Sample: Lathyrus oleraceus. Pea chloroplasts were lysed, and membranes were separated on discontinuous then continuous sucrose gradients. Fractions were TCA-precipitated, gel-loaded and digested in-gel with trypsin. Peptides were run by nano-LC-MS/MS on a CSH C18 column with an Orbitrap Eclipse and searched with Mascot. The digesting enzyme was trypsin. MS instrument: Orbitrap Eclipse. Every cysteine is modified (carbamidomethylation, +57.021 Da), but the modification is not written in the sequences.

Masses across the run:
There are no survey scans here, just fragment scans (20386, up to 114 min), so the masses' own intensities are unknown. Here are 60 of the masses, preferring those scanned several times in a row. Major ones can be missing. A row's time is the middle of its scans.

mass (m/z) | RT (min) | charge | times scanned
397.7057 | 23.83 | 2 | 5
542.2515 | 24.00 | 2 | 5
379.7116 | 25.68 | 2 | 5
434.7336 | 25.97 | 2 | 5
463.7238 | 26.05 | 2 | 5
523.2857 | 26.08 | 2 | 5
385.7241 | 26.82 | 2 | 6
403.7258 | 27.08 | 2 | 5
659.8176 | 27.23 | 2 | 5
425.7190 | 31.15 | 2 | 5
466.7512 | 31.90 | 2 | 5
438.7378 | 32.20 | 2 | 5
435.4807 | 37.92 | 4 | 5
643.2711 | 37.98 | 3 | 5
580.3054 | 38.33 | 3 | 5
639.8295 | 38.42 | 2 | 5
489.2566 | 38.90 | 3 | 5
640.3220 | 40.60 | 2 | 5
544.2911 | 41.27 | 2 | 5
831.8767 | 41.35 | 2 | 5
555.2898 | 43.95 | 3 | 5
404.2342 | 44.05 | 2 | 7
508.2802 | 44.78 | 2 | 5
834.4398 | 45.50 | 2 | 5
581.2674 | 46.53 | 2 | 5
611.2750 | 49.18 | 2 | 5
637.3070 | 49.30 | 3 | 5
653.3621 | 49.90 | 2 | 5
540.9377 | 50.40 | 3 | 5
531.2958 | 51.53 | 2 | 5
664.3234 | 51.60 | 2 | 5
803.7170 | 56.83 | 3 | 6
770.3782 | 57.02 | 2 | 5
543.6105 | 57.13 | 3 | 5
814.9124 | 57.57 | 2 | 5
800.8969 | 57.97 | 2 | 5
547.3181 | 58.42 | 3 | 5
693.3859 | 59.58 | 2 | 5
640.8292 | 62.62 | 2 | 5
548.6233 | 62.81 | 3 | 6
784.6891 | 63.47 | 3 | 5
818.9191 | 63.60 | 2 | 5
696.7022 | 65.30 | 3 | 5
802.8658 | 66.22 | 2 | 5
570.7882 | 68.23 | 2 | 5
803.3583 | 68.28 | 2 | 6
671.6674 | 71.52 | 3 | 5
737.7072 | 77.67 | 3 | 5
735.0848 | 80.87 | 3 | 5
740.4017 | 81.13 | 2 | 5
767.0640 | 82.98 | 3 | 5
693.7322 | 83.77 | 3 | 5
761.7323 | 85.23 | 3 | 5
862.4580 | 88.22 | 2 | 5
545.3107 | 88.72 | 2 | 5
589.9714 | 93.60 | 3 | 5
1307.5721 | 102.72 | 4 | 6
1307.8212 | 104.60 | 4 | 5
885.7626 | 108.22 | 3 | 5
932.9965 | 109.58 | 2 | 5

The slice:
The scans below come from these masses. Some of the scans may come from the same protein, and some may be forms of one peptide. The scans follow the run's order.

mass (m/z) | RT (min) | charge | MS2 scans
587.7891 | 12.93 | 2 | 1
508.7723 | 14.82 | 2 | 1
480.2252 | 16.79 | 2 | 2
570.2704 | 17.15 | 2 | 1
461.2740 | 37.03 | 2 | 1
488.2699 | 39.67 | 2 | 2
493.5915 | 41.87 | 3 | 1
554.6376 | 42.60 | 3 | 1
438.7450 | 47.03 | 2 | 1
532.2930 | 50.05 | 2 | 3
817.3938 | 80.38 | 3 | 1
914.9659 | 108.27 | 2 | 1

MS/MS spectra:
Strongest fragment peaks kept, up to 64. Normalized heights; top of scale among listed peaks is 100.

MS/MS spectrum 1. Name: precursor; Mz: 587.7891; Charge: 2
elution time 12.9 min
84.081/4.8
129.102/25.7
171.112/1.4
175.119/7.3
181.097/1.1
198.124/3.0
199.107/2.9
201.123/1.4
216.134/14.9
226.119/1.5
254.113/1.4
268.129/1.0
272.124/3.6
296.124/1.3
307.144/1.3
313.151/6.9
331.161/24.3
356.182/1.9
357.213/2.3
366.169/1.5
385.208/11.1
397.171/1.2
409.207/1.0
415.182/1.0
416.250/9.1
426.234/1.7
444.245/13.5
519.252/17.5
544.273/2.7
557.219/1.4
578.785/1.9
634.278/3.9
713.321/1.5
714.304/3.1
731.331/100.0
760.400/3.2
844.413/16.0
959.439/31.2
Hits:
  SKDIPDTQDR (99%)
Protein: Transmembrane protein (KIW84_034580, A0A9D5B4J9)
What each peak is: 175.119 -> y1, 519.252 -> y4, 634.278 -> y5, 731.331 -> y6, 366.169 -> y6 2+, 844.413 -> y7, 959.439 -> y8, 544.273 -> y9 2+, 216.134 -> b2, 331.161 -> b3, 444.245 -> b4, 713.321 -> y6-H2O, 714.304 -> y6-NH3, 198.124 -> b2-H2O, 199.107 -> b2-NH3, 313.151 -> b3-H2O, 426.234 -> b4-H2O, 416.250 -> a4, 578.785 -> prec-H2O 2+, 357.213 -> internal KDI, 557.219 -> internal PDTQD, 84.081 -> imm(K-NH3)

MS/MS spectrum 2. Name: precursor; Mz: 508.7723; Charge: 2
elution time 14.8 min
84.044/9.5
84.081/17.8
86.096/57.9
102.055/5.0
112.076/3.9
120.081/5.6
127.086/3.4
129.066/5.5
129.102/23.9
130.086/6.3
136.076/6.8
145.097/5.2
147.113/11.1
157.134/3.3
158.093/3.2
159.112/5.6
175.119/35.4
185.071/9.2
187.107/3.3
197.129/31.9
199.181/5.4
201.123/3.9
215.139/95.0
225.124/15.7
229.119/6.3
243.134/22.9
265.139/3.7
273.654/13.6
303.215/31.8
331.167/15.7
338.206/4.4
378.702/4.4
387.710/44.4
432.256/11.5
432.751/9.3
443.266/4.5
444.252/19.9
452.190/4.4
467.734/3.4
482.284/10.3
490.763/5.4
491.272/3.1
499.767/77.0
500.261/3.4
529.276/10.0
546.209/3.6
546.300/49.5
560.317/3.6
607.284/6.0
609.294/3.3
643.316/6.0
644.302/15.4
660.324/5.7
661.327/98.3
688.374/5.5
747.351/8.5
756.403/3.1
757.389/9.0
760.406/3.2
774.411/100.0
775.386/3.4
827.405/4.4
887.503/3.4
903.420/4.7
Hits:
  ELLDNEKR (99%)
Protein: AAA+ ATPase domain-containing protein (KIW84_052310, A0A9D5ABS5)
What each peak is: 175.119 -> y1, 303.215 -> y2, 432.256 -> y3, 546.300 -> y4, 273.654 -> y4 2+, 661.327 -> y5, 331.167 -> y5 2+, 774.411 -> y6, 387.710 -> y6 2+, 887.503 -> y7, 444.252 -> y7 2+, 243.134 -> b2, 158.093 -> y1-NH3, 529.276 -> y4-NH3, 265.139 -> y4-NH3 2+, 643.316 -> y5-H2O, 644.302 -> y5-NH3, 756.403 -> y6-H2O, 757.389 -> y6-NH3, 378.702 -> y6-H2O 2+, 225.124 -> b2-H2O, 338.206 -> b3-H2O, 102.055 -> a1, 215.139 -> a2, 499.767 -> prec-H2O 2+, 500.261 -> prec-NH3 2+, 201.123 -> internal LD-CO, 229.119 -> internal LD, 84.044 -> imm(E-H2O), 84.081 -> imm(K-NH3), 86.096 -> imm(L/I)

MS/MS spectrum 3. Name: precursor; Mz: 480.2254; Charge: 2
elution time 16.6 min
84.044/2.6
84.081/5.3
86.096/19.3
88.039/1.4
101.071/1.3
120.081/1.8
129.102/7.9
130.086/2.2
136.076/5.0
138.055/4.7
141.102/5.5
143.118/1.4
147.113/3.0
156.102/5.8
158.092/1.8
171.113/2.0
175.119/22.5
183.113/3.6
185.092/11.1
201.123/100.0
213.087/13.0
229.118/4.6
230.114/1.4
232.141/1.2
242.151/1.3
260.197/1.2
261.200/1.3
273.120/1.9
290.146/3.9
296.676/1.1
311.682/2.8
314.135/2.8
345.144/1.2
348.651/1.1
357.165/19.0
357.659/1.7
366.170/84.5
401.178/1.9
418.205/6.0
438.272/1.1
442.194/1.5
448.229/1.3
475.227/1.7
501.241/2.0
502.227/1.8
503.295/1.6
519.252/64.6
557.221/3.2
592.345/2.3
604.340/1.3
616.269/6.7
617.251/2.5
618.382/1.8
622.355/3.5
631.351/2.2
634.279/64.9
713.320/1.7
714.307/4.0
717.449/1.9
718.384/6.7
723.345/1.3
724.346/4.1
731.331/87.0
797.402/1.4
Relative to scan 1, this peptide measures about 215.13 Da lighter. The peaks in common include scan 1's y1, y4, y5, y6 and y6 2+. Moved by the same mass: scan 1's b4 to 229.118 (b2 here).
Hits:
  DIPDTQDR (99%)
Protein: Transmembrane protein (KIW84_034580, A0A9D5B4J9)
What each peak is: 175.119 -> y1, 290.146 -> y2, 418.205 -> y3, 519.252 -> y4, 634.279 -> y5, 731.331 -> y6, 366.170 -> y6 2+, 229.118 -> b2, 158.092 -> y1-NH3, 273.120 -> y2-NH3, 401.178 -> y3-NH3, 501.241 -> y4-H2O, 502.227 -> y4-NH3, 616.269 -> y5-H2O, 617.251 -> y5-NH3, 713.320 -> y6-H2O, 714.307 -> y6-NH3, 357.165 -> y6-H2O 2+, 357.659 -> y6-NH3 2+, 88.039 -> a1, 201.123 -> a2, 185.092 -> internal PD-CO, 213.087 -> internal PD, 230.114 -> internal TQ, 314.135 -> internal PDT, 345.144 -> internal DTQ, 442.194 -> internal PDTQ, 557.221 -> internal PDTQD, 84.044 -> imm(Q-NH3), 86.096 -> imm(L/I), 101.071 -> imm(Q)

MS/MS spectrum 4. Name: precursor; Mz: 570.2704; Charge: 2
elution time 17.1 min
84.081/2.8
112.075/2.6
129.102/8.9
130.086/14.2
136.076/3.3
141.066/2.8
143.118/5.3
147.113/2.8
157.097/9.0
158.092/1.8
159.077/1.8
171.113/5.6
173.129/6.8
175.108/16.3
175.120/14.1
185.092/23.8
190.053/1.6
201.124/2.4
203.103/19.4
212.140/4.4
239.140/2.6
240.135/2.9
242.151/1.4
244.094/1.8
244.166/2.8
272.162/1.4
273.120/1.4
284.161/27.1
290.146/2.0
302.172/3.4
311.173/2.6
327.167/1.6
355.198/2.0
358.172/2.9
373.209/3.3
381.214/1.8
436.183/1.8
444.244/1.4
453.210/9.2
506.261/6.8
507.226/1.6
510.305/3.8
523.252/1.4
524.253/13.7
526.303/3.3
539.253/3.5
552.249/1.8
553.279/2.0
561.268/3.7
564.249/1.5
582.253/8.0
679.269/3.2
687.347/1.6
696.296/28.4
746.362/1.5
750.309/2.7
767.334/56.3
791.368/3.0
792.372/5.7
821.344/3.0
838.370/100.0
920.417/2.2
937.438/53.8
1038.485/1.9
Hits:
  TTVAANEYDR (99%)
Protein: AAA+ ATPase domain-containing protein (KIW84_052310, A0A9D5ABS5)
What each peak is: 175.120 -> y1, 290.146 -> y2, 453.210 -> y3, 582.253 -> y4, 696.296 -> y5, 767.334 -> y6, 838.370 -> y7, 937.438 -> y8, 1038.485 -> y9, 203.103 -> b2, 302.172 -> b3, 373.209 -> b4, 444.244 -> b5, 158.092 -> y1-NH3, 273.120 -> y2-NH3, 436.183 -> y3-NH3, 679.269 -> y5-NH3, 750.309 -> y6-NH3, 821.344 -> y7-NH3, 920.417 -> y8-NH3, 185.092 -> b2-H2O, 284.161 -> b3-H2O, 355.198 -> b4-H2O, 175.108 -> a2, 561.268 -> prec-H2O 2+, 143.118 -> internal VA-CO, 171.113 -> internal VA, 173.129 -> internal TV-CO, 201.124 -> internal TV, 242.151 -> internal VAA, 244.094 -> internal NE, 272.162 -> internal TVA, 136.076 -> imm(Y)

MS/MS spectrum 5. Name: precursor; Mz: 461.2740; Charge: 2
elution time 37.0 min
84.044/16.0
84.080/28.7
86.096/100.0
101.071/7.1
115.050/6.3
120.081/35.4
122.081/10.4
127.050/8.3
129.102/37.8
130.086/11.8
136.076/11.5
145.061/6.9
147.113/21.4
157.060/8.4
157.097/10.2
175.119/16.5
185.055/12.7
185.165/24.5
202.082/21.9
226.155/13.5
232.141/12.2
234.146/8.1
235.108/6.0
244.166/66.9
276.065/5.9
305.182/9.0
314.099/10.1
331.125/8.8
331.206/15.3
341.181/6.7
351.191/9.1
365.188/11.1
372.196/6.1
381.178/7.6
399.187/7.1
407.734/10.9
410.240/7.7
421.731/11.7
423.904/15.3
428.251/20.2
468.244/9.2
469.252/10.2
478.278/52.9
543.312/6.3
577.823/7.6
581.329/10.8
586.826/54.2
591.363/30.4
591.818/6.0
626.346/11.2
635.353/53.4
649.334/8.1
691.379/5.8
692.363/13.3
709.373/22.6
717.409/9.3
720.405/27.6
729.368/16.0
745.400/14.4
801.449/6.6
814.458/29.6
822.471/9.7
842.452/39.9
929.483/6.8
Hits:
  VLQLYASK (99%)
Protein: Uncharacterized protein (KIW84_074218, A0A9D4VS62)
What each peak is: 147.113 -> y1, 234.146 -> y2, 305.182 -> y3, 468.244 -> y4, 581.329 -> y5, 822.471 -> y7, 129.102 -> y1-H2O, 130.086 -> y1-NH3, 691.379 -> y6-H2O, 692.363 -> y6-NH3, 185.165 -> a2, 84.044 -> imm(Q-NH3), 84.080 -> imm(K-NH3), 86.096 -> imm(L/I), 101.071 -> imm(Q), 136.076 -> imm(Y)
Likely also present: SNELFVGR (2+, m/z 461.24): 175.119 -> y1, 202.082 -> b2, 232.141 -> y2, 331.125 -> b3, 331.206 -> y3, 478.278 -> y4, 591.363 -> y5, 720.405 -> y6

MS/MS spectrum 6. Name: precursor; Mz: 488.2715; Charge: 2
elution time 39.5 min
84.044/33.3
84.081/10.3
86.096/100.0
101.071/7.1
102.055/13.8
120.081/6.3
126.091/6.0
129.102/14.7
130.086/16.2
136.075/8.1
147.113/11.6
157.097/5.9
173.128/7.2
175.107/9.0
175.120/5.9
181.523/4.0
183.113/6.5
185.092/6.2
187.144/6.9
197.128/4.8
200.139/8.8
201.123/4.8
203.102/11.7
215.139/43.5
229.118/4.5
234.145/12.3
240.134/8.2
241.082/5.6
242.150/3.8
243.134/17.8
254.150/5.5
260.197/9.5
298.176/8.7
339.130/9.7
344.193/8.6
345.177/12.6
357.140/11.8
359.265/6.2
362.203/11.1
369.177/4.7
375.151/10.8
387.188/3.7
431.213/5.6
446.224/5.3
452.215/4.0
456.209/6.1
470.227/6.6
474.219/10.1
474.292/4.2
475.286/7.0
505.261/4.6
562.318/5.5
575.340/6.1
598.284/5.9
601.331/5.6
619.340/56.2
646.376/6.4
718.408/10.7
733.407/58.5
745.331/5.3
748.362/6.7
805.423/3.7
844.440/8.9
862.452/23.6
Hits:
  IESATDVLK (99%)
Protein: Uncharacterized protein (KIW84_074218, A0A9D4VS62)
What each peak is: 147.113 -> y1, 260.197 -> y2, 359.265 -> y3, 474.292 -> y4, 575.340 -> y5, 646.376 -> y6, 733.407 -> y7, 862.452 -> y8, 243.134 -> b2, 129.102 -> y1-H2O, 130.086 -> y1-NH3, 844.440 -> y8-H2O, 215.139 -> a2, 375.151 -> internal SATD, 387.188 -> internal ATDV, 84.044 -> imm(E-H2O), 84.081 -> imm(K-NH3), 86.096 -> imm(L/I), 102.055 -> imm(E)
Likely also present: TTIDGQEVGSIQSK (3+, m/z 488.25): 203.102 -> b2, 234.145 -> y2, 362.203 -> y3, 431.213 -> b4, 475.286 -> y4, 562.318 -> y5, 619.340 -> y6, 718.408 -> y7, 745.331 -> b7

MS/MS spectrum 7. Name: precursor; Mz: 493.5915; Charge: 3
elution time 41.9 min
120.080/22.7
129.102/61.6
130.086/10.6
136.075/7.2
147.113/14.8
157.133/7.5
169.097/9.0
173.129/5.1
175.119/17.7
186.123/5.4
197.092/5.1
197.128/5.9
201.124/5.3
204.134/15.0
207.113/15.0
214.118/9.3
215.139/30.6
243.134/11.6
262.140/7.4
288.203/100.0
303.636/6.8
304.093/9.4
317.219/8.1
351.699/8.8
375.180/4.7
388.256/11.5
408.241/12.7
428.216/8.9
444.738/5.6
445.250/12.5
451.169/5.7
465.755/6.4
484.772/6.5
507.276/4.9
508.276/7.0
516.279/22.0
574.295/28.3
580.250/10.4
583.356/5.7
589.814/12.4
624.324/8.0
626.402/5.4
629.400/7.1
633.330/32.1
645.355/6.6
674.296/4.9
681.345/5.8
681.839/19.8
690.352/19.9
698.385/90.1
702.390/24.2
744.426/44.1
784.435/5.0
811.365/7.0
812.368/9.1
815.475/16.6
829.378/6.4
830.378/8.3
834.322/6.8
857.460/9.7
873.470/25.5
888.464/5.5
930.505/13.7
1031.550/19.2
Hits:
  VNSFTDLKENVGR (99%)
Protein: S1 motif domain-containing protein (KIW84_065128, A0A9D4WEK3)
What each peak is: 175.119 -> y1, 445.250 -> y4, 574.295 -> y5, 702.390 -> y6, 351.699 -> y6 2+, 815.475 -> y7, 408.241 -> y7 2+, 930.505 -> y8, 465.755 -> y8 2+, 1031.550 -> y9, 516.279 -> y9 2+, 589.814 -> y10 2+, 633.330 -> y11 2+, 690.352 -> y12 2+, 214.118 -> b2, 624.324 -> b11 2+, 507.276 -> y9-H2O 2+, 681.345 -> y12-H2O 2+, 681.839 -> y12-NH3 2+, 197.092 -> b2-NH3, 186.123 -> a2, 120.080 -> imm(F)

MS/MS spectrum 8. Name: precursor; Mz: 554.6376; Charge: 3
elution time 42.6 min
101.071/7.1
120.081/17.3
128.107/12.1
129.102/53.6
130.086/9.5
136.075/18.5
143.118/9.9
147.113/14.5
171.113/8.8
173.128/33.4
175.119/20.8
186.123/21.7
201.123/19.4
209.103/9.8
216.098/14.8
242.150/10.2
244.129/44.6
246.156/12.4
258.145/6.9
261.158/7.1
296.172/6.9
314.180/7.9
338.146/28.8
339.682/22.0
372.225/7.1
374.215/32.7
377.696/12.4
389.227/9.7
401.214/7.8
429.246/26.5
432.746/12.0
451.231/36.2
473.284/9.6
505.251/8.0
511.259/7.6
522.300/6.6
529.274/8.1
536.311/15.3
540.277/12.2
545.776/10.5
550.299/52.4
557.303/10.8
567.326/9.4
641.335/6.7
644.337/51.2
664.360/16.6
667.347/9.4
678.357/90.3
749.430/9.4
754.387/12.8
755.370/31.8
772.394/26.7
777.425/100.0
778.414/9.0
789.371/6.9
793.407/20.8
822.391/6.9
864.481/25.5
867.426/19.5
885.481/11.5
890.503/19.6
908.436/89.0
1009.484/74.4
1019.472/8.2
Hits:
  AHEIVQVLQSQGKPQ (99%)
Protein: Uncharacterized protein (KIW84_074218, A0A9D4VS62)
What each peak is: 244.129 -> y2, 372.225 -> y3, 429.246 -> y4, 557.303 -> y5, 644.337 -> y6, 772.394 -> y7, 885.481 -> y8, 209.103 -> b2, 338.146 -> b3, 451.231 -> b4, 550.299 -> b5, 678.357 -> b6, 339.682 -> b6 2+, 777.425 -> b7, 890.503 -> b8, 540.277 -> y5-NH3, 754.387 -> y7-H2O, 755.370 -> y7-NH3, 377.696 -> y7-H2O 2+, 522.300 -> a5, 749.430 -> a7, 186.123 -> internal GK, 216.098 -> internal QS, 242.150 -> internal LQ, 314.180 -> internal QGK, 401.214 -> internal SQGK, 101.071 -> imm(Q)
Likely also present: VTDEQFLEK (2+, m/z 554.78): 147.113 -> y1, 201.123 -> b2, 536.311 -> y4, 793.407 -> y6, 908.436 -> y7, 1009.484 -> y8

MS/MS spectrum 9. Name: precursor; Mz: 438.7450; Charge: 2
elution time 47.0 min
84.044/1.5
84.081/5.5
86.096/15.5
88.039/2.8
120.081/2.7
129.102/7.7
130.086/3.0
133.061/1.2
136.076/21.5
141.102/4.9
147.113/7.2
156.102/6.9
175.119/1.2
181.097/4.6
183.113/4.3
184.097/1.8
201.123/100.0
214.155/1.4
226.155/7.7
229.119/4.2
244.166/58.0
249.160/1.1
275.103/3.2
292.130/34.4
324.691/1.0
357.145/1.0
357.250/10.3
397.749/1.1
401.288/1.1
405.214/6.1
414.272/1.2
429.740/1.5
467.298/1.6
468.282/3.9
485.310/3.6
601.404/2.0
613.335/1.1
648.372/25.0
Hits:
  DIYQIPK (99%)
Protein: GST C-terminal domain-containing protein (KIW84_061748, A0A9D4W6N9)
What each peak is: 147.113 -> y1, 244.166 -> y2, 357.250 -> y3, 485.310 -> y4, 648.372 -> y5, 324.691 -> y5 2+, 229.119 -> b2, 129.102 -> y1-H2O, 130.086 -> y1-NH3, 226.155 -> y2-H2O, 467.298 -> y4-H2O, 468.282 -> y4-NH3, 88.039 -> a1, 201.123 -> a2, 429.740 -> prec-H2O 2+, 292.130 -> internal YQ, 405.214 -> internal IYQ, 84.044 -> imm(Q-NH3), 84.081 -> imm(K-NH3), 86.096 -> imm(L/I), 136.076 -> imm(Y)

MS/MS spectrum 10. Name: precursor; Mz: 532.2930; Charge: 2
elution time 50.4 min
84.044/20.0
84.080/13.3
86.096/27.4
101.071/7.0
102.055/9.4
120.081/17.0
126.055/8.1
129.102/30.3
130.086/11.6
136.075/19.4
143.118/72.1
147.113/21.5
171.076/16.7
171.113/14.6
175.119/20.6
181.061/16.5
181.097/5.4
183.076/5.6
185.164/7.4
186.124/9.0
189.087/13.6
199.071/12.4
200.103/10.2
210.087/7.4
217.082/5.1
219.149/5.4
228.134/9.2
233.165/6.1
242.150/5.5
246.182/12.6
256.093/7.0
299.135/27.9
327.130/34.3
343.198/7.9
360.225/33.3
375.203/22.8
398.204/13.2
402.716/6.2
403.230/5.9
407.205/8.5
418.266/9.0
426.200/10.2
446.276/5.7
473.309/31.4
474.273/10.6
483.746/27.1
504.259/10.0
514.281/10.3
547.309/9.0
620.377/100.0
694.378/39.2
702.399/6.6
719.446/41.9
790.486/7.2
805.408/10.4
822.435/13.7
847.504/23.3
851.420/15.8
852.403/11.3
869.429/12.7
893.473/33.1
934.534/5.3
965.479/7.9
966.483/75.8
Hits:
  ESGAVFINVK (99%)
Protein: AAA+ ATPase domain-containing protein (KIW84_052310, A0A9D5ABS5)
What each peak is: 147.113 -> y1, 246.182 -> y2, 360.225 -> y3, 473.309 -> y4, 620.377 -> y5, 719.446 -> y6, 790.486 -> y7, 847.504 -> y8, 934.534 -> y9, 217.082 -> b2, 129.102 -> y1-H2O, 130.086 -> y1-NH3, 343.198 -> y3-NH3, 199.071 -> b2-H2O, 256.093 -> b3-H2O, 327.130 -> b4-H2O, 426.200 -> b5-H2O, 102.055 -> a1, 189.087 -> a2, 228.134 -> internal GAV, 375.203 -> internal FIN, 474.273 -> internal VFIN, 84.044 -> imm(E-H2O), 84.080 -> imm(K-NH3), 86.096 -> imm(L/I), 120.081 -> imm(F)
Likely also present: GIAQFETAVK (2+, m/z 532.29): 171.113 -> b2, 242.150 -> b3, 418.266 -> y4, 547.309 -> y5, 694.378 -> y6, 822.435 -> y7, 893.473 -> y8

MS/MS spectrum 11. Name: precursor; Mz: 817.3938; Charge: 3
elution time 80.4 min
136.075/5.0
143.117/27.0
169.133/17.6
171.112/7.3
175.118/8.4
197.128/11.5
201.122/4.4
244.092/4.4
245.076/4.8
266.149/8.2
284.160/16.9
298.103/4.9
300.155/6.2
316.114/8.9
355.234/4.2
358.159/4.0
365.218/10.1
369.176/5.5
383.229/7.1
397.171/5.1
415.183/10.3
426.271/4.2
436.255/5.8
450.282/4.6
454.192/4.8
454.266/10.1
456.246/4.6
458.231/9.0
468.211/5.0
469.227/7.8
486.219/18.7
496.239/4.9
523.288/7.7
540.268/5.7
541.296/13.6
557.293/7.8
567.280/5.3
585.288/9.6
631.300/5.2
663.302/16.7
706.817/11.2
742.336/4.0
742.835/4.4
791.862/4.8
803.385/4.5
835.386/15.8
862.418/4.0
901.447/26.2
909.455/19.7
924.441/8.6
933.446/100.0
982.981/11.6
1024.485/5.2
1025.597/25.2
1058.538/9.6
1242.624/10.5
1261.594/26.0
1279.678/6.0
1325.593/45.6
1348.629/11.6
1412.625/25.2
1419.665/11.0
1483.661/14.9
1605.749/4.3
Hits:
  GLEDAVPVSVASPGM[+15.9949]DGSWEFKR (99%)
Protein: GST C-terminal domain-containing protein (KIW84_061748, A0A9D4W6N9)
What each peak is: 175.118 -> y1, 450.282 -> y3, 909.455 -> y7, 1024.485 -> y8, 1325.593 -> y11, 663.302 -> y11 2+, 1412.625 -> y12, 706.817 -> y12 2+, 1483.661 -> y13, 742.336 -> y13 2+, 791.862 -> y14 2+, 835.386 -> y15 2+, 933.446 -> y17 2+, 982.981 -> y18 2+, 171.112 -> b2, 300.155 -> b3, 415.183 -> b4, 486.219 -> b5, 585.288 -> b6, 1261.594 -> y11-CH4SO, 631.300 -> y11-CH4SO 2+, 1348.629 -> y12-CH4SO, 1419.665 -> y13-CH4SO, 803.385 -> y15-CH4SO 2+, 901.447 -> y17-CH4SO 2+, 924.441 -> y17-H2O 2+, 397.171 -> b4-H2O, 468.211 -> b5-H2O, 567.280 -> b6-H2O, 143.117 -> a2, 557.293 -> a6, 169.133 -> internal VP-CO, 197.128 -> internal VP, 245.076 -> internal ED, 266.149 -> internal PVS-H2O, 284.160 -> internal PVS, 298.103 -> internal EDA-H2O, 316.114 -> internal EDA, 358.159 -> internal LED, 383.229 -> internal VPVS, 454.266 -> internal PVSVA, 541.296 -> internal PVSVAS, 742.835 -> y13 2+ M+1

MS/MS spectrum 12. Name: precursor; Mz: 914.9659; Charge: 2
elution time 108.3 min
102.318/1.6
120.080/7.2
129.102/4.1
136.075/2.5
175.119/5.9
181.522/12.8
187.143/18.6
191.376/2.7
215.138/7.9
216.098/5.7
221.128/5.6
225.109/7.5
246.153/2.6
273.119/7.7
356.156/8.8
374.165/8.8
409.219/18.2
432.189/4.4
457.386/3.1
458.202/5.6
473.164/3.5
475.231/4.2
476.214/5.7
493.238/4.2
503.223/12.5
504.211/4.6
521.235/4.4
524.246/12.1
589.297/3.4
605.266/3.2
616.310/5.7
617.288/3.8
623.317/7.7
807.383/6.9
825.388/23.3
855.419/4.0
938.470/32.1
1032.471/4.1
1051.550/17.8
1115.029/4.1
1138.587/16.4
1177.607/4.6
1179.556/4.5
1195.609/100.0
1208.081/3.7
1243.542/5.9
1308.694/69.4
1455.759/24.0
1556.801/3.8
Hits:
  TGNTYLGSLLWVDYAR (90%)
Protein: Protein RETICULATA-RELATED 4 (KIW84_073881, A0A9D4VSL0)
What each peak is: 175.119 -> y1, 246.153 -> y2, 409.219 -> y3, 524.246 -> y4, 623.317 -> y5, 1455.759 -> y12, 1556.801 -> y13, 273.119 -> b3, 374.165 -> b4, 356.156 -> b4-H2O, 136.075 -> imm(Y)

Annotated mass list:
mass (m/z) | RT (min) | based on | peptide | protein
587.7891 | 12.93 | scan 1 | SKDIPDTQDR | Transmembrane protein (A0A9D5B4J9)
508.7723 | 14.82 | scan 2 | ELLDNEKR | AAA+ ATPase domain-containing protein (A0A9D5ABS5)
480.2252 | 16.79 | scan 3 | DIPDTQDR | Transmembrane protein (A0A9D5B4J9)
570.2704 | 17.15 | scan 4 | TTVAANEYDR | AAA+ ATPase domain-containing protein (A0A9D5ABS5)
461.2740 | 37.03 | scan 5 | VLQLYASK | Uncharacterized protein (A0A9D4VS62)
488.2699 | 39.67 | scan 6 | IESATDVLK | Uncharacterized protein (A0A9D4VS62)
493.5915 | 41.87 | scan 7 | VNSFTDLKENVGR | S1 motif domain-containing protein (A0A9D4WEK3)
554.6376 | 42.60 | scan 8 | AHEIVQVLQSQGKPQ | Uncharacterized protein (A0A9D4VS62)
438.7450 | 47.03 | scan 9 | DIYQIPK | GST C-terminal domain-containing protein (A0A9D4W6N9)
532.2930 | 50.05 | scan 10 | ESGAVFINVK | AAA+ ATPase domain-containing protein (A0A9D5ABS5)
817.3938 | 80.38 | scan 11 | GLEDAVPVSVASPGM[+15.9949]DGSWEFKR | GST C-terminal domain-containing protein (A0A9D4W6N9)
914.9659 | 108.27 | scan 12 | TGNTYLGSLLWVDYAR | Protein RETICULATA-RELATED 4 (A0A9D4VSL0)

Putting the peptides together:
- Scans 1 and 3: 2 peptides of Transmembrane protein (KIW84_034580, A0A9D5B4J9). These scans cover residues 73-82 of its 372 residues.
- Scans 2, 4 and 10: 3 peptides of AAA+ ATPase domain-containing protein (KIW84_052310, A0A9D5ABS5). These scans cover residues 142-151, 306-313 and 338-347 of its 391 residues.
- Scans 5, 6 and 8: 3 peptides of Uncharacterized protein (KIW84_074218, A0A9D4VS62). These scans cover residues 156-164, 234-241 and 329-343 of its 343 residues.
- Scans 9 and 11: 2 peptides of GST C-terminal domain-containing protein (KIW84_061748, A0A9D4W6N9). These scans cover residues 142-164 and 348-354 of its 410 residues.